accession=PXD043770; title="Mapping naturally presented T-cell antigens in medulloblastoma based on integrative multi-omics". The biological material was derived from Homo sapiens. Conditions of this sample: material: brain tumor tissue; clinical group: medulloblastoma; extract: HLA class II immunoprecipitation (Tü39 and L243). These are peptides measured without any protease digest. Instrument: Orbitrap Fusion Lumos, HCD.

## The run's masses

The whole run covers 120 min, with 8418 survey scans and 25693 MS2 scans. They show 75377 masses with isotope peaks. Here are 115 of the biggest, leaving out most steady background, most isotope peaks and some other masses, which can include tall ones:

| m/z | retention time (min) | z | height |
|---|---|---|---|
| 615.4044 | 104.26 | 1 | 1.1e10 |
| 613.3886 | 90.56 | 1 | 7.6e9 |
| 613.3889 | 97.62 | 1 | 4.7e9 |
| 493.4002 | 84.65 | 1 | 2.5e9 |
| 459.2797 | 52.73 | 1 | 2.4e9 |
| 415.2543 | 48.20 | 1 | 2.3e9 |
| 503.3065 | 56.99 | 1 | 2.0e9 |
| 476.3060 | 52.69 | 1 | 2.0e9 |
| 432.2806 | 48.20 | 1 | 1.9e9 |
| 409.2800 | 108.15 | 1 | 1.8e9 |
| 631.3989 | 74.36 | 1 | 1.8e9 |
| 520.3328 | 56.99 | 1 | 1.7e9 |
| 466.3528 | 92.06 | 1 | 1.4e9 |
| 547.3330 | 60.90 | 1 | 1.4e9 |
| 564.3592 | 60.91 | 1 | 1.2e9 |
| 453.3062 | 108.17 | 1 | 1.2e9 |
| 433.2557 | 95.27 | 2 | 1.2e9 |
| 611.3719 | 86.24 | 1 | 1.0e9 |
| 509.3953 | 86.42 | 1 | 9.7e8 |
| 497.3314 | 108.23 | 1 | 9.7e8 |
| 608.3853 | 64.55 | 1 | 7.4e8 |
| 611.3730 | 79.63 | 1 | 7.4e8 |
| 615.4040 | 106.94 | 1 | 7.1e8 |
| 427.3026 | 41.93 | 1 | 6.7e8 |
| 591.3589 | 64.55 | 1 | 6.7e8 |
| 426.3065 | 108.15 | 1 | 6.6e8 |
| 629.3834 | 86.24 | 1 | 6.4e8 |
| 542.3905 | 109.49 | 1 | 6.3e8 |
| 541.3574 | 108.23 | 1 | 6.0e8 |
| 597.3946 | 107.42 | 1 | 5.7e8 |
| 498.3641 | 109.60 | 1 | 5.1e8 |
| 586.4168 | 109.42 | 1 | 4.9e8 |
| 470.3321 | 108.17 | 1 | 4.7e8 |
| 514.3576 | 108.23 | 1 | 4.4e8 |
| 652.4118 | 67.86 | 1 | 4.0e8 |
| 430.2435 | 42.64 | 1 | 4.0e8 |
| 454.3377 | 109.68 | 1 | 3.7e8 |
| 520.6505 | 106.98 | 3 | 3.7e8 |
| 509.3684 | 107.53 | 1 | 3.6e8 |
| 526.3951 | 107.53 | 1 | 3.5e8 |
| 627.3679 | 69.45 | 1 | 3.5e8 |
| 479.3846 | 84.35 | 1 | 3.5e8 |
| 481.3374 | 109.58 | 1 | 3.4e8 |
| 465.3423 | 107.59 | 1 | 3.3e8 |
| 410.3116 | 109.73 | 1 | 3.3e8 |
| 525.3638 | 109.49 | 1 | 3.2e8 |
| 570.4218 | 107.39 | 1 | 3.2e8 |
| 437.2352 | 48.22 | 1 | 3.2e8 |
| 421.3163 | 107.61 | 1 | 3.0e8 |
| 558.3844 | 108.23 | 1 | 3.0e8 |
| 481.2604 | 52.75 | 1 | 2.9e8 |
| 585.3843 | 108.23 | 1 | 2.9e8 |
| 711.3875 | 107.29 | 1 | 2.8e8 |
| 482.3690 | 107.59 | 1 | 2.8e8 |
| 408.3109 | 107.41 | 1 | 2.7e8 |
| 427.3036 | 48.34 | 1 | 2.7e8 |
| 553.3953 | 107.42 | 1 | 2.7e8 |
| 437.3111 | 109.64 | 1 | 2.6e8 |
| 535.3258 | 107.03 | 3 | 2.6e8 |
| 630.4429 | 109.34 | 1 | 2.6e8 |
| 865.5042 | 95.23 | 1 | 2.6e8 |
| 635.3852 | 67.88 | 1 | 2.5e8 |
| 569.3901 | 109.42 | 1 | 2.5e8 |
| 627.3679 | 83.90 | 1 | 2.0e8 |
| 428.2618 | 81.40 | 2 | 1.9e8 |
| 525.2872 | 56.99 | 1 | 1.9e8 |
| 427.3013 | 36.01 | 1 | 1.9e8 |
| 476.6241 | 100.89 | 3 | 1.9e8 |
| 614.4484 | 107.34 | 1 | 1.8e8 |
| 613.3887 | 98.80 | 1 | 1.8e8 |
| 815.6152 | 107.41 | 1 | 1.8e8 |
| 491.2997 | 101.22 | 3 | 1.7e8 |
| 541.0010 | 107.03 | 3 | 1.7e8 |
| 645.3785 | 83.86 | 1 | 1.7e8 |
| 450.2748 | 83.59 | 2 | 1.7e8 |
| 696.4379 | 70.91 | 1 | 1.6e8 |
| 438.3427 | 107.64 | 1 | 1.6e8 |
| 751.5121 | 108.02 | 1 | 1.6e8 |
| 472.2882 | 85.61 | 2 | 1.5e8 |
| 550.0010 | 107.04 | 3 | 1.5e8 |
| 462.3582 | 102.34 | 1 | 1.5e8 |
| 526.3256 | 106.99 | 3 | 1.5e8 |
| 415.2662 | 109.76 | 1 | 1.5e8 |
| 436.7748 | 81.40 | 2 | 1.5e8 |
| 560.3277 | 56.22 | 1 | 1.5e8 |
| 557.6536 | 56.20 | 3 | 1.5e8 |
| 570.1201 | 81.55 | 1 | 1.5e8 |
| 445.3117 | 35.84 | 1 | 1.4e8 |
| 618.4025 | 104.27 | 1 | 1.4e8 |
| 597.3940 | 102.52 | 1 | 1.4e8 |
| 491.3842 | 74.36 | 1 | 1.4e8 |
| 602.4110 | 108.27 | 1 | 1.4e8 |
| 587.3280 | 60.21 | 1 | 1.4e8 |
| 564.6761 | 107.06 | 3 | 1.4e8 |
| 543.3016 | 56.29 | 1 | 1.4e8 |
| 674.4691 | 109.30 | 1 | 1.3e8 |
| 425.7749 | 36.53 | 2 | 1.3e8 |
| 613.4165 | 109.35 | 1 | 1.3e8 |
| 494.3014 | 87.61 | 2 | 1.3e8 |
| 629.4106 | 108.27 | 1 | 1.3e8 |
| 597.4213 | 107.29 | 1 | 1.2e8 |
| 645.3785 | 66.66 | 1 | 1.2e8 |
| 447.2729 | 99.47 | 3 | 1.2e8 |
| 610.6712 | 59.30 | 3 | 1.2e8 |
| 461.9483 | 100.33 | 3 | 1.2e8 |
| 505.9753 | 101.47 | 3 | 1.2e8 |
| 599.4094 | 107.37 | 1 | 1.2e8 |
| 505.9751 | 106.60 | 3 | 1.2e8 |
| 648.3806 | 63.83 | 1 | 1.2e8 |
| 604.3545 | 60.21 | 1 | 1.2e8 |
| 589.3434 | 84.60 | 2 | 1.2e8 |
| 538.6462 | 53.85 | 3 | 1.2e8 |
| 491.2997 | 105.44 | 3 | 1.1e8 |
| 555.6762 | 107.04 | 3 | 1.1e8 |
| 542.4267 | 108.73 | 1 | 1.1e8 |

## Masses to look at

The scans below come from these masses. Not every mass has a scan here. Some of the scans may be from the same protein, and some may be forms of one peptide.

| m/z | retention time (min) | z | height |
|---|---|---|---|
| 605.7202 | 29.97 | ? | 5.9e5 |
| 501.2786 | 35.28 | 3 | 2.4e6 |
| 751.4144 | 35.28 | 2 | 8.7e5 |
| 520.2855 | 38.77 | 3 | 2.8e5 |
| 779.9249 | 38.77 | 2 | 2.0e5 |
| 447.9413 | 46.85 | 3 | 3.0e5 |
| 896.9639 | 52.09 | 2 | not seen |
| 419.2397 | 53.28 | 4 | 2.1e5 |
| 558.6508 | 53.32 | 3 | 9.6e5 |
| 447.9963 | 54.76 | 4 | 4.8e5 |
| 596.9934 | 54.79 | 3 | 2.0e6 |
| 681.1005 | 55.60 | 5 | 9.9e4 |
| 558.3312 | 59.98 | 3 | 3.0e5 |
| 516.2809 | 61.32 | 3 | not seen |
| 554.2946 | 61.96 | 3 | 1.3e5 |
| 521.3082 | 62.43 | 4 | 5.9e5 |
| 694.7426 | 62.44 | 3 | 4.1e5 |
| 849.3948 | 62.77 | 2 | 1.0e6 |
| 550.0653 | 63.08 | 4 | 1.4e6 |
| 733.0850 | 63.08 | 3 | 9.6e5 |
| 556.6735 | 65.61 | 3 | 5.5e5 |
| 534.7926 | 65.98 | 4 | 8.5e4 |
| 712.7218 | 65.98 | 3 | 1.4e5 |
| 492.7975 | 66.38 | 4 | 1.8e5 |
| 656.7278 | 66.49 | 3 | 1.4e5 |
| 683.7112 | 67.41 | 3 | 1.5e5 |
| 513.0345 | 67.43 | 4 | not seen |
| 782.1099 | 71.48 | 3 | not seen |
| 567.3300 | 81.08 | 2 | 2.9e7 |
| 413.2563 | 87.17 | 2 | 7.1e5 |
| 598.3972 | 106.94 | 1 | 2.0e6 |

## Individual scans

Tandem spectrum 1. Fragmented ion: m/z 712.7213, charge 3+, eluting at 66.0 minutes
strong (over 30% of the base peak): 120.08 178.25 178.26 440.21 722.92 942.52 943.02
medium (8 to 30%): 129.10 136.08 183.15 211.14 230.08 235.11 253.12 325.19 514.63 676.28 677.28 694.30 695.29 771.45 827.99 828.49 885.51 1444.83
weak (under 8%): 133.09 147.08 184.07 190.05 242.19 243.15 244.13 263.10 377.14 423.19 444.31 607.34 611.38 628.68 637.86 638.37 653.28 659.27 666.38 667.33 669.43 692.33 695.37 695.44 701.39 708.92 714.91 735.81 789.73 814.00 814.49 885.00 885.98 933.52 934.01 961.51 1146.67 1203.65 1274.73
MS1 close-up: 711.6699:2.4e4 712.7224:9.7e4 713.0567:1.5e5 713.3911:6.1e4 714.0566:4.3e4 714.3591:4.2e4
Top hit: IKNKTWKFVEGLPINDFS
Confidence: very likely
Source protein: Malate dehydrogenase, cytoplasmic (MDH1, P40925)
Fragment assignments: imm F at 120.08, y2-H2O at 235.11, b2 at 242.19, y2 at 253.12, internal PIN at 325.19, internal NDF at 377.14, internal PIND at 440.21, b10(2+) at 637.86, b11(2+) at 666.38, y6 at 692.33, b12(2+) at 722.92, b6 at 771.45, b14(2+) at 827.99, b14(2+) M+1 at 828.49, b15(2+) at 885.00, b16-H2O(2+) at 933.52, b16-NH3(2+) at 934.01, b16(2+) at 942.52, b16(2+) M+1 at 943.02, b10 at 1274.73, b12 at 1444.83

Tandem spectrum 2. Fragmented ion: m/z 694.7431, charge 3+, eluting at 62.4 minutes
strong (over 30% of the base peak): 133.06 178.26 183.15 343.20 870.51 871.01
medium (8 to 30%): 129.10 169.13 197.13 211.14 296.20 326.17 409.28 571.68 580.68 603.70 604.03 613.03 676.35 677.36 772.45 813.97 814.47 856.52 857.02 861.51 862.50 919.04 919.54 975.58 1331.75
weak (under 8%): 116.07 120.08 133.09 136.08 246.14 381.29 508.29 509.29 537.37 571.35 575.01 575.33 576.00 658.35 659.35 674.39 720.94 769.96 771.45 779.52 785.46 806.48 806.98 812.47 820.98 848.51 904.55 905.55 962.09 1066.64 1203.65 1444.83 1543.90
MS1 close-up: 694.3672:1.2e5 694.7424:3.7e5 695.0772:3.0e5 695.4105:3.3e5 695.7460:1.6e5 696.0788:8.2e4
Top hit: PVVIKNKTWKFVEGLPIN
Confidence: near certain
Source protein: Malate dehydrogenase, cytoplasmic (MDH1, P40925)
Fragment assignments: imm F at 120.08, y1 at 133.06, a2 at 169.13, b2 at 197.13, y2 at 246.14, b3 at 296.20, y3-NH3 at 326.17, y3 at 343.20, a4 at 381.29, b4 at 409.28, b5 at 537.37, b12(2+) at 720.94, b7 at 779.52, b13(2+) at 785.46, b14(2+) at 813.97, b14(2+) M+1 at 814.47, b15-H2O(2+) at 861.51, b15(2+) at 870.51, b15(2+) M+1 at 871.01, b16(2+) at 919.04, b16(2+) M+1 at 919.54, b17(2+) at 975.58, b9 at 1066.64

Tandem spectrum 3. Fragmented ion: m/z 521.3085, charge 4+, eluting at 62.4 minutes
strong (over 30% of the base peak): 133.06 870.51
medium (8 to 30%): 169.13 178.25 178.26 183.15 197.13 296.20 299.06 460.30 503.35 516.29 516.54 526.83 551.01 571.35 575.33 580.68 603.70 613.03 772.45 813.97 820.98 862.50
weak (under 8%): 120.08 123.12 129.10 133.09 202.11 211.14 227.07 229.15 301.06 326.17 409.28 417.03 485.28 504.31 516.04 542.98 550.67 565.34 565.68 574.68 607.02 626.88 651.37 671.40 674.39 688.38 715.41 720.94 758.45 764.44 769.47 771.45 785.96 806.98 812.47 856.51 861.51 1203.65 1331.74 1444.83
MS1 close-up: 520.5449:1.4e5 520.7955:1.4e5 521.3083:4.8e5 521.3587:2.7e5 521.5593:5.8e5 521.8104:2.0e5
The same neutral mass as scan 2, in a different charge state and at about the same time. Recurring here: scan 2's b2, b3, b4, b12(2+), b14(2+), b15(2+) and y1.
Top hit: PVVIKNKTWKFVEGLPIN
Confidence: near certain
Source protein: Malate dehydrogenase, cytoplasmic (MDH1, P40925)
Fragment assignments: imm F at 120.08, y1 at 133.06, a2 at 169.13, internal LP-CO at 183.15, b2 at 197.13, internal LP at 211.14, b3 at 296.20, y3-NH3 at 326.17, b4 at 409.28, b14(3+) at 542.98, b15(3+) at 580.68, b16(3+) at 613.03, b11(2+) at 671.40, b12(2+) at 720.94, b14(2+) at 813.97, b15-H2O(2+) at 861.51, b15(2+) at 870.51

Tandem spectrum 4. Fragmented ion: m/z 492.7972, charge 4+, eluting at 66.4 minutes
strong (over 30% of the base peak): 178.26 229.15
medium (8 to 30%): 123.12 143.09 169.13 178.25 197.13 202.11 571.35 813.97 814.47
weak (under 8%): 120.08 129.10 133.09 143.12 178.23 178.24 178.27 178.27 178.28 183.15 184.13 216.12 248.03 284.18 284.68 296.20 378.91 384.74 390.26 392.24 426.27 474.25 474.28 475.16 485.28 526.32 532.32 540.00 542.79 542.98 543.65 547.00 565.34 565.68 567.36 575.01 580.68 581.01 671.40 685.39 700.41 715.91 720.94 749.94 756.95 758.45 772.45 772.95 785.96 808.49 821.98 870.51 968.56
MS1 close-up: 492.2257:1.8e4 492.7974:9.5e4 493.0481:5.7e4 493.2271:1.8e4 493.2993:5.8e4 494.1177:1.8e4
Compared with scan 3, the neutral mass is about 114.05 Da lighter. Shared peaks include that scan's b2, b3, b11(2+), b12(2+), b14(2+), b14(3+), b15(2+) and b15(3+).
Top hit: PVVIKNKTWKFVEGLPI
Confidence: very likely
Source protein: Malate dehydrogenase, cytoplasmic (MDH1, P40925)
Fragment assignments: imm F at 120.08, a2 at 169.13, b2 at 197.13, y2 at 229.15, b3 at 296.20, b7(2+) at 390.26, b14(3+) at 542.98, b15(3+) at 580.68, b15(3+) M+1 at 581.01, b11(2+) at 671.40, b12(2+) at 720.94, b14(2+) at 813.97, b14(2+) M+1 at 814.47, b15(2+) at 870.51

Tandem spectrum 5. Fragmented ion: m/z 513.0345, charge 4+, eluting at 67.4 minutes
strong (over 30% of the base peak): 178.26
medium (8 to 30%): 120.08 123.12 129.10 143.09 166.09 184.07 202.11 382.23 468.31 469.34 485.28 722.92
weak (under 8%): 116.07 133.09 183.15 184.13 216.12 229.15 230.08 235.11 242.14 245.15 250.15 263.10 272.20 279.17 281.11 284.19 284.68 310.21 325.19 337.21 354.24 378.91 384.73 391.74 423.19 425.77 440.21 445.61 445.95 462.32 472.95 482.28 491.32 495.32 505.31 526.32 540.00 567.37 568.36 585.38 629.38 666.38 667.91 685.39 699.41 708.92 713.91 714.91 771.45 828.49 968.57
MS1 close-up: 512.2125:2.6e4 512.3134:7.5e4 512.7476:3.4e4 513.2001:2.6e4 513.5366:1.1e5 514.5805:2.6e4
Against scan 1, this peptide measures about 87.03 Da lighter. The peaks in common include scan 1's b6, b11(2+) and b12(2+). Shifted by that mass: scan 1's y2 to 166.09 (y1 here).
Top hit: IKNKTWKFVEGLPINDF
Confidence: very likely
Source protein: Malate dehydrogenase, cytoplasmic (MDH1, P40925)
Fragment assignments: imm F at 120.08, y1 at 166.09, y2-H2O at 263.10, y2 at 281.11, b5-H2O(2+) at 284.19, b12(3+) at 482.28, b5 at 585.38, b11(2+) at 666.38, b12-H2O(2+) at 713.91, b12(2+) at 722.92, b6 at 771.45

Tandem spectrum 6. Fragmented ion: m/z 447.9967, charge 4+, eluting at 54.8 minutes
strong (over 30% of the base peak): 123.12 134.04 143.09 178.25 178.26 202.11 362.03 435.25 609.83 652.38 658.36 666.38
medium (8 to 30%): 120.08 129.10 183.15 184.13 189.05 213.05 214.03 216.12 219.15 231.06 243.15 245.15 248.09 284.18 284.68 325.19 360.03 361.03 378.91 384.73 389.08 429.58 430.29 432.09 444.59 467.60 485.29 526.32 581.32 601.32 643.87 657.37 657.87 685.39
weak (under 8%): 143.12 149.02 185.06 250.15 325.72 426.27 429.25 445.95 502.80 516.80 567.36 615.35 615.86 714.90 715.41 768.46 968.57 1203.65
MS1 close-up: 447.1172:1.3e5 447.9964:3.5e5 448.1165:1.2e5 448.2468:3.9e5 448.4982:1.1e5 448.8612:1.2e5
Top hit: KNKTWKFVEGLPIND
Confidence: near certain
Source protein: Malate dehydrogenase, cytoplasmic (MDH1, P40925)
Fragment assignments: imm F at 120.08, y1 at 134.04, y2-NH3 at 231.06, b2 at 243.15, y2 at 248.09, internal PIN at 325.19, b11(3+) at 444.59, b8(2+) at 516.80, b9(2+) at 581.32, b10-NH3(2+) at 601.32, b10(2+) at 609.83, b11-H2O(2+) at 657.37, b11-NH3(2+) at 657.87, b5 at 658.36, b11(2+) at 666.38, b12(2+) at 714.90, b12(2+) M+1 at 715.41

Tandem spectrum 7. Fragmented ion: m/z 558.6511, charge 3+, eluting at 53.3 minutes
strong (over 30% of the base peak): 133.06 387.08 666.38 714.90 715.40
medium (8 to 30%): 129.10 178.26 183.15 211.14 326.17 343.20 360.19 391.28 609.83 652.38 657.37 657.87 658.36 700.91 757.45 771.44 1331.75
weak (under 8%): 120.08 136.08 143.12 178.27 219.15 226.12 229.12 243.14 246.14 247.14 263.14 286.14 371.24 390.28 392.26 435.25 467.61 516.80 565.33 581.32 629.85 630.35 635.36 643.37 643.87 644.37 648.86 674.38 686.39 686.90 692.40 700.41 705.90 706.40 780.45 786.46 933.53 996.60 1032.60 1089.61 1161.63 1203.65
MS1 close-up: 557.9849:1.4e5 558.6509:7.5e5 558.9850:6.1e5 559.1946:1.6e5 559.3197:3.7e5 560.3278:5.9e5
Against scan 6, this peptide measures about 115.03 Da lighter. The peaks in common include scan 6's b2, b5, b8(2+), b9(2+), b10(2+), b11(2+) and b12(2+). Shifted by that mass: scan 6's y2 to 133.06 (y1 here).
Top hit: KNKTWKFVEGLPIN
Confidence: near certain
Source protein: Malate dehydrogenase, cytoplasmic (MDH1, P40925)
Fragment assignments: imm F at 120.08, y1 at 133.06, internal LP-CO at 183.15, internal LP at 211.14, internal FV-CO at 219.15, b2-NH3 at 226.12, y2-NH3 at 229.12, b2 at 243.14, y2 at 246.14, internal FV at 247.14, internal VEG at 286.14, y3-NH3 at 326.17, y3 at 343.20, b3 at 371.24, b8(2+) at 516.80, b9(2+) at 581.32, b10(2+) at 609.83, b11-H2O(2+) at 657.37, b11-NH3(2+) at 657.87, b5 at 658.36, b11(2+) at 666.38, b12-H2O(2+) at 705.90, b12-NH3(2+) at 706.40, b12(2+) at 714.90, b12(2+) M+1 at 715.40, b13(2+) at 771.44, b6 at 786.46, b7 at 933.53, b8 at 1032.60, b9 at 1161.63, b11 at 1331.75

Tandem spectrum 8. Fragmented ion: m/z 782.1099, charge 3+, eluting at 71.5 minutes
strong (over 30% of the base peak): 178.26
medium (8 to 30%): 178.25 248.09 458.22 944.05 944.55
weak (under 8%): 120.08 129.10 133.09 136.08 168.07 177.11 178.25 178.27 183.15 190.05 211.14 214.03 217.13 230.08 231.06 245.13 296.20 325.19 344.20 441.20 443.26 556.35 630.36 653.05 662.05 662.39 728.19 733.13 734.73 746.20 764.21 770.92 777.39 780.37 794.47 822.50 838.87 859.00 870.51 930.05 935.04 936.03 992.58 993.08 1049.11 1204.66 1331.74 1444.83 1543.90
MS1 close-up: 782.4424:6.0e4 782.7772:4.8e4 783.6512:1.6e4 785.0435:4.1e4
Compared with scan 6, this peptide measures about 555.35 Da heavier. The peaks in common include scan 6's y2. Shifted by that mass, divided by the ion's charge: that scan's b8(2+) to 794.47 (b13(2+) here), b9(2+) to 859.00 (b14(2+) here), b11(2+) to 944.05 (b16(2+) here), b12(2+) to 992.58 (b17(2+) here).
Top hit: FPVVIKNKTWKFVEGLPIND
Confidence: very likely
Source protein: Malate dehydrogenase, cytoplasmic (MDH1, P40925)
Fragment assignments: imm F at 120.08, a2 at 217.13, y2-H2O at 230.08, y2-NH3 at 231.06, b2 at 245.13, y2 at 248.09, internal PVV at 296.20, internal PIN at 325.19, b3 at 344.20, y4-NH3 at 441.20, b4 at 443.26, y4 at 458.22, b5 at 556.35, b13(2+) at 794.47, b14(2+) at 859.00, b16-H2O(2+) at 935.04, b16(2+) at 944.05, b16(2+) M+1 at 944.55, b17(2+) at 992.58, b17(2+) M+1 at 993.08, b18(2+) at 1049.11

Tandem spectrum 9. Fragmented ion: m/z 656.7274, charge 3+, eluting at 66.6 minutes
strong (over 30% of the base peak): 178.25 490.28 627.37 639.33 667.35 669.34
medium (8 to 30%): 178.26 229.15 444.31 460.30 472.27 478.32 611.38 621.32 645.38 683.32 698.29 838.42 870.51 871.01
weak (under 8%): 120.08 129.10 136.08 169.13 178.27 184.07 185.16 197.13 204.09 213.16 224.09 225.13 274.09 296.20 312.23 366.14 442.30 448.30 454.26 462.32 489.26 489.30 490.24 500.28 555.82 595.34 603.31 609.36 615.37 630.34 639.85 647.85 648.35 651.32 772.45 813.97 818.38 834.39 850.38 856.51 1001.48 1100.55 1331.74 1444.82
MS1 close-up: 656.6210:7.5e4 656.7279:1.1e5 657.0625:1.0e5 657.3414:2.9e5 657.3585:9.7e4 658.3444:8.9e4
Same neutral mass as scan 4, in a different charge state and at about the same time. The peaks in common include that scan's b2, b3, b14(2+), b15(2+) and y2.
Top hit: PVVIKNKTWKFVEGLPI
Confidence: very likely
Source protein: Malate dehydrogenase, cytoplasmic (MDH1, P40925)
Fragment assignments: imm F at 120.08, a2 at 169.13, b2 at 197.13, y2 at 229.15, b3 at 296.20, y6-H2O at 609.36, y6 at 627.37, b14(2+) at 813.97, b15(2+) at 870.51, b15(2+) M+1 at 871.01

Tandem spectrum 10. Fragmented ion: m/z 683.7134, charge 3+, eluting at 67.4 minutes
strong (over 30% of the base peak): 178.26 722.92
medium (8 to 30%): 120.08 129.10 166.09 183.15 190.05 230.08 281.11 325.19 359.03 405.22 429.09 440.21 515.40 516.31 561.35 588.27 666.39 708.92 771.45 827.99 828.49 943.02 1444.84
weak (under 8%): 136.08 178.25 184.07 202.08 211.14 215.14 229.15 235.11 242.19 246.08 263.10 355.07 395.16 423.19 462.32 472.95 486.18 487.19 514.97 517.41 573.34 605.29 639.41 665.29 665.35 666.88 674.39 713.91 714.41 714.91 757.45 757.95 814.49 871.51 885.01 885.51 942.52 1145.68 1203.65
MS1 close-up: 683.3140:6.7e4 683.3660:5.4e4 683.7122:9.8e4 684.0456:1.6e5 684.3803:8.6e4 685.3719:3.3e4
Same neutral mass as scan 5, at another charge and at about the same time. Shared peaks include that scan's b6, b12(2+), y1 and y2.
Top hit: IKNKTWKFVEGLPINDF
Confidence: near certain
Source protein: Malate dehydrogenase, cytoplasmic (MDH1, P40925)
Fragment assignments: imm F at 120.08, y1 at 166.09, b2 at 242.19, y2-H2O at 263.10, y2 at 281.11, internal PIN at 325.19, y3 at 395.16, internal PIND at 440.21, b9(2+) at 573.34, y5-NH3 at 588.27, y5 at 605.29, b12-H2O(2+) at 713.91, b12-H2O(2+) M+1 at 714.41, b12(2+) at 722.92, b6 at 771.45, b14(2+) at 827.99, b14(2+) M+1 at 828.49, b15(2+) at 885.01, b15(2+) M+1 at 885.51, b16(2+) at 942.52, b16(2+) M+1 at 943.02, b9 at 1145.68, b12 at 1444.84

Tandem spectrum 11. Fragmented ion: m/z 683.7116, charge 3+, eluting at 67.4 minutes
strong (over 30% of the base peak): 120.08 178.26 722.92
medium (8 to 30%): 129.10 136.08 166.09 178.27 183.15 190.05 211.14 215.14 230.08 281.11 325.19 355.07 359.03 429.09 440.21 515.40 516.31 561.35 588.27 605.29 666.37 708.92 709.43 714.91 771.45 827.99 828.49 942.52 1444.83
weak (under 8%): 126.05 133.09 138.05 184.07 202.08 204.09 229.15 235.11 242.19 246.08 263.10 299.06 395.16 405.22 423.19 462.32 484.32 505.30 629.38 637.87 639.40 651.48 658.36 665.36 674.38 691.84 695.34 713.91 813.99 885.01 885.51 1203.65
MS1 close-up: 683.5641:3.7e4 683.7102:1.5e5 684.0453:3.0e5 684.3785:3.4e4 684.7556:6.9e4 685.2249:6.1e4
Same neutral mass as scan 5, in a different charge state and at about the same time. Recurring here: scan 5's b6, b11(2+), b12(2+), y1 and y2.
Top hit: IKNKTWKFVEGLPINDF
Confidence: near certain
Source protein: Malate dehydrogenase, cytoplasmic (MDH1, P40925)
Fragment assignments: imm F at 120.08, y1 at 166.09, b2 at 242.19, y2-H2O at 263.10, y2 at 281.11, internal PIN at 325.19, y3 at 395.16, internal PIND at 440.21, b4 at 484.32, y5-NH3 at 588.27, y5 at 605.29, b10(2+) at 637.87, b11(2+) at 666.37, b12-H2O(2+) at 713.91, b12(2+) at 722.92, b6 at 771.45, b14(2+) at 827.99, b14(2+) M+1 at 828.49, b15(2+) at 885.01, b15(2+) M+1 at 885.51, b16(2+) at 942.52, b12 at 1444.83

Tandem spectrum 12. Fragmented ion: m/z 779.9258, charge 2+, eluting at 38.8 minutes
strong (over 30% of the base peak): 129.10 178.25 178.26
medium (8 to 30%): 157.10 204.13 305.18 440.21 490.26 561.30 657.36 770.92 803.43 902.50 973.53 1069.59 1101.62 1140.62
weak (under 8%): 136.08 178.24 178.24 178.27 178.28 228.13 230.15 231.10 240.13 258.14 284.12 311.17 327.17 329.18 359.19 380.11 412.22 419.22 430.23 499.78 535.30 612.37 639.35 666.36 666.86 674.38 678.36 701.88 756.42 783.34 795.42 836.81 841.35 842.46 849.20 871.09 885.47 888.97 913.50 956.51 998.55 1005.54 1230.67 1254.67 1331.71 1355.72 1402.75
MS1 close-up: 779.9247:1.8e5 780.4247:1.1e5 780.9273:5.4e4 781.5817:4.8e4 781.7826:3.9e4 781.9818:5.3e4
Top hit: GVATEKAVELAANTKG
Confidence: near certain
Source protein: Transketolase (TKT, P29401)
Fragment assignments: a2 at 129.10, b2 at 157.10, y2 at 204.13, b3 at 228.13, internal TK at 230.15, internal TE at 231.10, internal EK-H2O at 240.13, internal EK at 258.14, y3 at 305.18, b4-H2O at 311.17, b4 at 329.18, internal TEK at 359.19, y4 at 419.22, internal ATEK at 430.23, b5-H2O at 440.21, y5 at 490.26, b10(2+) at 499.78, b11(2+) at 535.30, y6 at 561.30, b7-H2O at 639.35, b7 at 657.36, y13(2+) at 666.36, y13(2+) M+1 at 666.86, y7 at 674.38, b14(2+) at 678.36, y14(2+) at 701.88, b8 at 756.42, prec-H2O(2+) at 770.92, y8 at 803.43, b9 at 885.47, y9 at 902.50, y10-NH3 at 956.51, y10 at 973.53, b10 at 998.55, b11 at 1069.59, y11 at 1101.62, b12 at 1140.62, y12 at 1230.67, b13 at 1254.67, y13 at 1331.71, b14 at 1355.72, y14 at 1402.75

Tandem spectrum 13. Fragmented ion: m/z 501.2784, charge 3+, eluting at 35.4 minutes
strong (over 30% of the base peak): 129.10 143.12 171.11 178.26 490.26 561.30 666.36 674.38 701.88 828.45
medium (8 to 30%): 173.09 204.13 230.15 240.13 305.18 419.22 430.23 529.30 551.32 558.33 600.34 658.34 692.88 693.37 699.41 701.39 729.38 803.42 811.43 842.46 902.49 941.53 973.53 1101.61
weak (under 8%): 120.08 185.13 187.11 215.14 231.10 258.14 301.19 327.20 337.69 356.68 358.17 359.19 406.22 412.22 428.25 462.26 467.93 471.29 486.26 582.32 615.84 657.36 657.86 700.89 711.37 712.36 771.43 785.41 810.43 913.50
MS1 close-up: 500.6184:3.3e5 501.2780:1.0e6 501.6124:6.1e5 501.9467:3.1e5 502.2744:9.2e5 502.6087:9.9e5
Compared with scan 12, the neutral mass is about 57.02 Da lighter. Shared peaks include that scan's y5, y6, y7, y8, y9, y10, y13(2+) and y14(2+). Shifted by that mass: scan 12's b3 to 171.11 (b2 here), b7 to 600.34 (b6 here), b8 to 699.41 (b7 here), b9 to 828.45 (b8 here), b10 to 941.53 (b9 here).
Top hit: VATEKAVELAANTKG
Confidence: near certain
Source protein: Transketolase (TKT, P29401)
Fragment assignments: a2 at 143.12, b2 at 171.11, internal AT at 173.09, internal LA at 185.13, y2-NH3 at 187.11, y2 at 204.13, internal TK at 230.15, internal TE at 231.10, internal EK-H2O at 240.13, internal EK at 258.14, y3 at 305.18, y7(2+) at 337.69, internal AANT at 358.17, internal TEK at 359.19, y4 at 419.22, internal EKAV at 428.25, internal ATEK at 430.23, b9-H2O(2+) at 462.26, y5 at 490.26, b5 at 529.30, y11(2+) at 551.32, y6 at 561.30, b6-H2O at 582.32, b6 at 600.34, y12(2+) at 615.84, y7-NH3 at 657.36, y13(2+) at 666.36, y7 at 674.38, y14-H2O(2+) at 692.88, y14-H2O(2+) M+1 at 693.37, b7 at 699.41, y14(2+) at 701.88, y8-H2O at 785.41, y8 at 803.42, b8-H2O at 810.43, b8 at 828.45, y9 at 902.49, b9 at 941.53, y10 at 973.53

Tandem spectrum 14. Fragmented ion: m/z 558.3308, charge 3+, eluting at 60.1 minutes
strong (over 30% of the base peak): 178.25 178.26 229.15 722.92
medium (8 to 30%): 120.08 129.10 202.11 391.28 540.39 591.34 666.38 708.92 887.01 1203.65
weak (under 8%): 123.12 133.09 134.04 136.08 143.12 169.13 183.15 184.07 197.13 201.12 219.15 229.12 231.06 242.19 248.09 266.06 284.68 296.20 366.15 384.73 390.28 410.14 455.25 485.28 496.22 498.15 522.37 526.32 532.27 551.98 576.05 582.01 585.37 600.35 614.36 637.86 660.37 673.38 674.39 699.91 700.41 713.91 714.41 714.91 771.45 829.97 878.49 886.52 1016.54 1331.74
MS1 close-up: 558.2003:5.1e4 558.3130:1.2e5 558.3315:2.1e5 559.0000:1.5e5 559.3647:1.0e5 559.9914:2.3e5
Relative to scan 4, the neutral mass is about 295.19 Da lighter. Recurring here: that scan's y2. Moved by the same mass, divided by the ion's charge: scan 4's b14(2+) to 666.38 (b11(2+) here), b15(2+) to 722.92 (b12(2+) here).
Top hit: IKNKTWKFVEGLPI
Confidence: very likely
Source protein: Malate dehydrogenase, cytoplasmic (MDH1, P40925)
Fragment assignments: imm F at 120.08, y2 at 229.15, b2 at 242.19, b5 at 585.37, b10(2+) at 637.86, b11(2+) at 666.38, b12-H2O(2+) at 713.91, b12-H2O(2+) M+1 at 714.41, b12(2+) at 722.92, b6 at 771.45, b11 at 1331.74

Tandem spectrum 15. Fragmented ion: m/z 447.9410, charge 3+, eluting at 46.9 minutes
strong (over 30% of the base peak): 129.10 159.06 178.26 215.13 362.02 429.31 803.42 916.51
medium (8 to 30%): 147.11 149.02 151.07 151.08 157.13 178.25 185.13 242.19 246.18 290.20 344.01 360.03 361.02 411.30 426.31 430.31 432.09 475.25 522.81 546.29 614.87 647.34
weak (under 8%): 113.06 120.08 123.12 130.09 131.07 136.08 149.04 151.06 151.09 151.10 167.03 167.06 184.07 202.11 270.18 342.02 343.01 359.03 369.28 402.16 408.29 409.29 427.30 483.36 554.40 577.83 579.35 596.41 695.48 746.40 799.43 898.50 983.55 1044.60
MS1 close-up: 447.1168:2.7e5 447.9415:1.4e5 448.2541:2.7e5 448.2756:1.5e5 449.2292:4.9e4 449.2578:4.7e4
Top hit: IALKLGVTANDVK
Confidence: near certain
Source protein: Malate dehydrogenase, cytoplasmic (MDH1, P40925)
Fragment assignments: y1-H2O at 129.10, y1-NH3 at 130.09, y1 at 147.11, a2 at 157.13, b2 at 185.13, y2 at 246.18, internal LGV at 270.18, b6-NH3(2+) at 290.20, internal TAND at 402.16, b4-H2O at 408.29, b4 at 426.31, y4 at 475.25, y10(2+) at 522.81, y5 at 546.29, y11(2+) at 579.35, b6 at 596.41, y12(2+) at 614.87, y6 at 647.34, b7 at 695.48, y7 at 746.40, y8 at 803.42, y9-H2O at 898.50, y9 at 916.51, y10 at 1044.60

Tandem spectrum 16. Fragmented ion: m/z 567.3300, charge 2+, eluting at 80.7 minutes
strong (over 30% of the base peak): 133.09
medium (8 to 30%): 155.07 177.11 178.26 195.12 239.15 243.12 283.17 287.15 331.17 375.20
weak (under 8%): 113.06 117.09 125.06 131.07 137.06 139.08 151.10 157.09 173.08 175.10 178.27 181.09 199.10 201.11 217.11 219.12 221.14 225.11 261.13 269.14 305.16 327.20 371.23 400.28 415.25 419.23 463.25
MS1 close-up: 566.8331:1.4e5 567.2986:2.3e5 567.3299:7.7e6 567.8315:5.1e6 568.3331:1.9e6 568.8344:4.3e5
Top hit: no peptide assigned

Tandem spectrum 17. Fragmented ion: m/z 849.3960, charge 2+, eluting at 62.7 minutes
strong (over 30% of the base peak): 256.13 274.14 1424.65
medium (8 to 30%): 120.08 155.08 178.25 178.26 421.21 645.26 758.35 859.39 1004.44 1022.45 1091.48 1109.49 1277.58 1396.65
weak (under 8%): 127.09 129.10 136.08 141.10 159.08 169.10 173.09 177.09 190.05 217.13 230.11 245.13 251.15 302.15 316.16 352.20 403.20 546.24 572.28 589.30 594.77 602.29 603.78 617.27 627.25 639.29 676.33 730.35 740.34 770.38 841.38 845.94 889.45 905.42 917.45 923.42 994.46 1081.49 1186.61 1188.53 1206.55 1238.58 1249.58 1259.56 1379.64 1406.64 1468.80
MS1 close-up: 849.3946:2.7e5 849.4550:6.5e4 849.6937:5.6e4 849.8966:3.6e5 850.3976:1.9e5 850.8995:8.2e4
Top hit: ADGTYHITYSPAFPGT
Confidence: near certain
Source protein: Filamin-C (FLNC, Q14315)
Fragment assignments: imm F at 120.08, internal PG-CO at 127.09, imm Y at 136.08, internal PA-CO at 141.10, internal PG at 155.08, a2 at 159.08, internal PA at 169.10, y2 at 177.09, internal FP-CO at 217.13, internal FP at 245.13, internal HI at 251.15, y3-H2O at 256.13, y3 at 274.14, internal FPG at 302.15, internal PAF at 316.16, internal HIT at 352.20, y4-H2O at 403.20, y4 at 421.21, b10-H2O(2+) at 546.24, y6 at 589.30, b11-H2O(2+) at 594.77, b11(2+) at 603.78, a6 at 617.27, b6-H2O at 627.25, b12(2+) at 639.29, b6 at 645.26, y7 at 676.33, a7 at 730.35, b7-H2O at 740.34, b7 at 758.35, b8-H2O at 841.38, b8 at 859.39, a9 at 994.46, b9-H2O at 1004.44, b9 at 1022.45, a10 at 1081.49, b10-H2O at 1091.48, b10 at 1109.49, b11-H2O at 1188.53, b11 at 1206.55, a12 at 1249.58, b12-H2O at 1259.56, b12 at 1277.58, a13 at 1396.65, b13-H2O at 1406.64, b13 at 1424.65

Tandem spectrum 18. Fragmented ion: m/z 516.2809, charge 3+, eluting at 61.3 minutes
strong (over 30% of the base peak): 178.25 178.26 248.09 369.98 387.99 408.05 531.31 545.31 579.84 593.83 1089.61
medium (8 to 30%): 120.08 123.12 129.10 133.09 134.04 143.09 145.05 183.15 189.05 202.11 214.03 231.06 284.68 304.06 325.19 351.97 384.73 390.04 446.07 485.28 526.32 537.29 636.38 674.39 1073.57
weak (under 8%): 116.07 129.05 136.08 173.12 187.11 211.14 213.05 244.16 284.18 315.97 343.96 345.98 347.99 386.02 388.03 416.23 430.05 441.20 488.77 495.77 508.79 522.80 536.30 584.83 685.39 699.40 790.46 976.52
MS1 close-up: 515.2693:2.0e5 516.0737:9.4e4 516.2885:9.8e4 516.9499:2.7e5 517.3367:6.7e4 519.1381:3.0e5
Against scan 6, this peptide measures about 242.14 Da lighter. Recurring here: scan 6's y1 and y2. Moved by the same mass, divided by the ion's charge: scan 6's b5 to 416.23 (b3 here), b10(2+) to 488.77 (b8(2+) here), b11(2+) to 545.31 (b9(2+) here), b12(2+) to 593.83 (b10(2+) here).
Top hit: KTWKFVEGLPIND
Confidence: near certain
Source protein: Malate dehydrogenase, cytoplasmic (MDH1, P40925)
Fragment assignments: imm F at 120.08, y1 at 134.04, y2-NH3 at 231.06, y2 at 248.09, internal PIN at 325.19, b3 at 416.23, y4-NH3 at 441.20, b8(2+) at 488.77, b9-H2O(2+) at 536.30, b9(2+) at 545.31, b10-H2O(2+) at 584.83, b10(2+) at 593.83, b6 at 790.46, b8 at 976.52, b9 at 1089.61

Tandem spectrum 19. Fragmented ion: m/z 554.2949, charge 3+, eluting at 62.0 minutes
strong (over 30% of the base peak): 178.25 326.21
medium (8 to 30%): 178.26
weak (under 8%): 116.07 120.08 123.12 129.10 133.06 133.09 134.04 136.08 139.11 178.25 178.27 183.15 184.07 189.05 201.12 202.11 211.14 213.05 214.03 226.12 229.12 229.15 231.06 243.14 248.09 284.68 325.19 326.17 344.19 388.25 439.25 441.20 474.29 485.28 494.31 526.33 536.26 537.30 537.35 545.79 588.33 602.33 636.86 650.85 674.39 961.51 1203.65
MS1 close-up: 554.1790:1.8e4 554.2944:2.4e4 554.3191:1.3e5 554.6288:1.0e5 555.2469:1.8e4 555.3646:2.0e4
Against scan 18, this peptide measures about 114.04 Da heavier. Recurring here: scan 18's y1 and y2. Shifted by that mass, divided by the ion's charge: that scan's b8(2+) to 545.79 (b9(2+) here), b9 to 1203.65 (b10 here), b9(2+) to 602.33 (b10(2+) here), b10(2+) to 650.85 (b11(2+) here).
Top hit: NKTWKFVEGLPIND
Confidence: very likely
Source protein: Malate dehydrogenase, cytoplasmic (MDH1, P40925)
Fragment assignments: imm F at 120.08, y1 at 134.04, b2-NH3 at 226.12, y2-NH3 at 231.06, b2 at 243.14, y2 at 248.09, b3 at 344.19, y4-NH3 at 441.20, b9(2+) at 545.79, b10(2+) at 602.33, b11(2+) at 650.85, b10 at 1203.65

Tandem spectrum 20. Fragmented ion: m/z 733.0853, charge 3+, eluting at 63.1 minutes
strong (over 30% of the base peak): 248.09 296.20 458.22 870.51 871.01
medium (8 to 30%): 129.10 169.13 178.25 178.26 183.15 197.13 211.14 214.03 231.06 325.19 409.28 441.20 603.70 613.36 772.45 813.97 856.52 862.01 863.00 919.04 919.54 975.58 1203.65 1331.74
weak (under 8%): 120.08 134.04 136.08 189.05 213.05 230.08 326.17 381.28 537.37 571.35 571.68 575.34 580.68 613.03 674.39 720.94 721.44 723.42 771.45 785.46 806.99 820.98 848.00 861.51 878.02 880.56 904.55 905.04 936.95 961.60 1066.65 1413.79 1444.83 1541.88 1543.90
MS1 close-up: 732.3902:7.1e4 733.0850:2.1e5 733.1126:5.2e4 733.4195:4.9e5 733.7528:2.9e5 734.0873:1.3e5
Against scan 2, this peptide measures about 115.03 Da heavier. Shared peaks include scan 2's b5, b9, b12(2+), b13(2+), b14(2+), b15(2+), b16(2+) and b17(2+). Shifted by that mass: that scan's y1 to 248.09 (y2 here), y3 to 458.22 (y4 here).
Top hit: PVVIKNKTWKFVEGLPIND
Confidence: near certain
Source protein: Malate dehydrogenase, cytoplasmic (MDH1, P40925)
Fragment assignments: imm F at 120.08, y1 at 134.04, a2 at 169.13, internal LP-CO at 183.15, b2 at 197.13, internal LP at 211.14, y2-H2O at 230.08, y2-NH3 at 231.06, y2 at 248.09, b3 at 296.20, internal PIN at 325.19, a4 at 381.28, b4 at 409.28, y4-NH3 at 441.20, y4 at 458.22, b5 at 537.37, b12(2+) at 720.94, b12(2+) M+1 at 721.44, b13(2+) at 785.46, b14(2+) at 813.97, b15-H2O(2+) at 861.51, b15(2+) at 870.51, b15(2+) M+1 at 871.01, b8 at 880.56, b16(2+) at 919.04, b16(2+) M+1 at 919.54, b17(2+) at 975.58, b9 at 1066.65

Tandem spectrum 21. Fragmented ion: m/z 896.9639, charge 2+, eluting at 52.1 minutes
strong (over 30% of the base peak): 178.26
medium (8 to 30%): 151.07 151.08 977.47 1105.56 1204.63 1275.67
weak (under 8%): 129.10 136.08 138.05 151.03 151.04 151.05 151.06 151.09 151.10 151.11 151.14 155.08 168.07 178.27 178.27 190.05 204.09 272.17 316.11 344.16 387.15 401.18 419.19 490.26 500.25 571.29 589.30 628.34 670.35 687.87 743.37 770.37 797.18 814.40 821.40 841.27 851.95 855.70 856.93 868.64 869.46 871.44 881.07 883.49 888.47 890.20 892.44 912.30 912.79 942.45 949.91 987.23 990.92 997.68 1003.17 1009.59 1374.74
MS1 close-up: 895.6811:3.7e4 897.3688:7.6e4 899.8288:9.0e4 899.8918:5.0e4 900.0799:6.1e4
Top hit: GPYTVAVKYADQEVPR
Confidence: near certain
Source protein: Filamin-C (FLNC, Q14315)
Fragment assignments: imm Y at 136.08, b2 at 155.08, y2 at 272.17, b4-H2O at 401.18, b4 at 419.19, b9(2+) at 490.26, b5-H2O at 500.25, b6-H2O at 571.29, b6 at 589.30, y5 at 628.34, b7-H2O at 670.35, y12(2+) at 687.87, y6 at 743.37, y7 at 814.40, y8 at 977.47, y9 at 1105.56, y10 at 1204.63, y11 at 1275.67, y12 at 1374.74

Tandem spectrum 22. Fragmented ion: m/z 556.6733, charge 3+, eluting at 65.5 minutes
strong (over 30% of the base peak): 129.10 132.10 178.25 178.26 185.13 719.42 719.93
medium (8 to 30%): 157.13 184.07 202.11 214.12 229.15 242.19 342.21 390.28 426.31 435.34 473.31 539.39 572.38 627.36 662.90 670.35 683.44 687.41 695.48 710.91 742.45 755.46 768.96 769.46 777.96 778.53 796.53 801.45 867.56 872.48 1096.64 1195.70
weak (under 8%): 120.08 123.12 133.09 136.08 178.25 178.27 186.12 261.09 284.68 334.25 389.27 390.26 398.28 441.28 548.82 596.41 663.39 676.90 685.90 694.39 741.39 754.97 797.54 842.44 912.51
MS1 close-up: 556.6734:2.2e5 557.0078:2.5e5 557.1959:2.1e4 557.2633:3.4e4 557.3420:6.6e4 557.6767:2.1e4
Compared with scan 15, this peptide measures about 326.20 Da heavier. Shared peaks include scan 15's b2, b4, b6 and b7. Moved by the same mass, divided by the ion's charge: that scan's y1 to 473.31 (y4 here), y2 to 572.38 (y5 here), y4 to 801.45 (y7 here), y5 to 872.48 (y8 here), y10(2+) to 685.90 (y13(2+) here).
Top hit: IALKLGVTANDVKNVI
Confidence: near certain
Source protein: Malate dehydrogenase, cytoplasmic (MDH1, P40925)
Fragment assignments: y1 at 132.10, a2 at 157.13, b2 at 185.13, internal NV-CO at 186.12, internal NV at 214.12, internal LK at 242.19, internal VKN at 342.21, internal KLGV at 398.28, b4 at 426.31, internal VKNV at 441.28, y4 at 473.31, b5 at 539.39, b11(2+) at 548.82, y5 at 572.38, b6 at 596.41, y13-H2O(2+) at 676.90, y13(2+) at 685.90, y6 at 687.41, b7 at 695.48, b14-NH3(2+) at 710.91, b14(2+) at 719.42, b14(2+) M+1 at 719.93, y14(2+) at 742.45, b15(2+) at 768.96, y15-NH3(2+) at 769.46, y15(2+) at 777.96, b8 at 796.53, y7 at 801.45, b9 at 867.56, y8 at 872.48, b11 at 1096.64, b12 at 1195.70

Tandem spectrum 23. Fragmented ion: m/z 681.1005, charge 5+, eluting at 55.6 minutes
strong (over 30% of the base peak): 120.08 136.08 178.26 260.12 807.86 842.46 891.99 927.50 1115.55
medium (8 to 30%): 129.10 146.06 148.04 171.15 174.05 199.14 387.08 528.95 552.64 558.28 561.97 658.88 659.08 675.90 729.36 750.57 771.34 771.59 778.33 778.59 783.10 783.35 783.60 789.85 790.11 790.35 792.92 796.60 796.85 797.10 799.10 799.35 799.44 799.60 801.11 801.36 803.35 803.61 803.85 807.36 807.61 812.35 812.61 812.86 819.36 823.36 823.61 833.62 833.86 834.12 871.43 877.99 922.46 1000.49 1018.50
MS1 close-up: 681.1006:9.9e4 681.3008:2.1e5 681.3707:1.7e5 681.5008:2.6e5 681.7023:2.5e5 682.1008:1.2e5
Top hit: unidentified

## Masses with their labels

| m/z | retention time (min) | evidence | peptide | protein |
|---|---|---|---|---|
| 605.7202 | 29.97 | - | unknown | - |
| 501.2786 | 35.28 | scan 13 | VATEKAVELAANTKG | TKT |
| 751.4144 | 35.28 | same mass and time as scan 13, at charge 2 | VATEKAVELAANTKG | TKT |
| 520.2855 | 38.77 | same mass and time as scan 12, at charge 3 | GVATEKAVELAANTKG | TKT |
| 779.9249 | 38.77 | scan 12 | GVATEKAVELAANTKG | TKT |
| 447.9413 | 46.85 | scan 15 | IALKLGVTANDVK | MDH1 |
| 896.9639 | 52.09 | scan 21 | GPYTVAVKYADQEVPR | FLNC |
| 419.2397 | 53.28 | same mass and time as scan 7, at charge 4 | KNKTWKFVEGLPIN | MDH1 |
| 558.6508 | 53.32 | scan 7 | KNKTWKFVEGLPIN | MDH1 |
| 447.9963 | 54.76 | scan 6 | KNKTWKFVEGLPIND | MDH1 |
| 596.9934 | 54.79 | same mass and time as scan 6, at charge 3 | KNKTWKFVEGLPIND | MDH1 |
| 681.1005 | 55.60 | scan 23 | unknown | - |
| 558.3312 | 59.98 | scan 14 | IKNKTWKFVEGLPI | MDH1 |
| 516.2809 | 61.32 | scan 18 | KTWKFVEGLPIND | MDH1 |
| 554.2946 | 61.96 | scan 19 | NKTWKFVEGLPIND | MDH1 |
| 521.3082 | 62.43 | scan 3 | PVVIKNKTWKFVEGLPIN | MDH1 |
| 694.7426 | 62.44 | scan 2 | PVVIKNKTWKFVEGLPIN | MDH1 |
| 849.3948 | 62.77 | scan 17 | ADGTYHITYSPAFPGT | FLNC |
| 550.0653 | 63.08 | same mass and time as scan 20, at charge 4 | PVVIKNKTWKFVEGLPIND | MDH1 |
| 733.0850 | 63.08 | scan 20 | PVVIKNKTWKFVEGLPIND | MDH1 |
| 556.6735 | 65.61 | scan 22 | IALKLGVTANDVKNVI | MDH1 |
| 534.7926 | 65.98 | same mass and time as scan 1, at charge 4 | IKNKTWKFVEGLPINDFS | MDH1 |
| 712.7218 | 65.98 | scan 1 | IKNKTWKFVEGLPINDFS | MDH1 |
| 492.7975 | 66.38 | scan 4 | PVVIKNKTWKFVEGLPI | MDH1 |
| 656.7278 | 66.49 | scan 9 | PVVIKNKTWKFVEGLPI | MDH1 |
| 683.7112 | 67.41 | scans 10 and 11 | IKNKTWKFVEGLPINDF | MDH1 |
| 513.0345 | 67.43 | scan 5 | IKNKTWKFVEGLPINDF | MDH1 |
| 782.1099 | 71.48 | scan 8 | FPVVIKNKTWKFVEGLPIND | MDH1 |
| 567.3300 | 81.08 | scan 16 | probably a PEG-type polymer or detergent, one of a series 44.026 Da apart in neutral mass | - |
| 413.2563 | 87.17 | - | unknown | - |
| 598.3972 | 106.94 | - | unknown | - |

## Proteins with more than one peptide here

- Scans 1, 2, 3, 4, 5, 6, 7, 8, 9, 10, 11, 14, 15, 18, 19, 20 and 22: 13 peptides of Malate dehydrogenase, cytoplasmic (MDH1, P40925). These scans cover residues 167-182 and 288-309 of its 334 residues.
- Scans 12 and 13: 2 peptides of Transketolase (TKT, P29401). These scans cover residues 451-466 of its 623 residues.
- Scans 17 and 21: 2 peptides of Filamin-C (FLNC, Q14315). These scans cover residues 1208-1223 and 1511-1526 of its 2725 residues.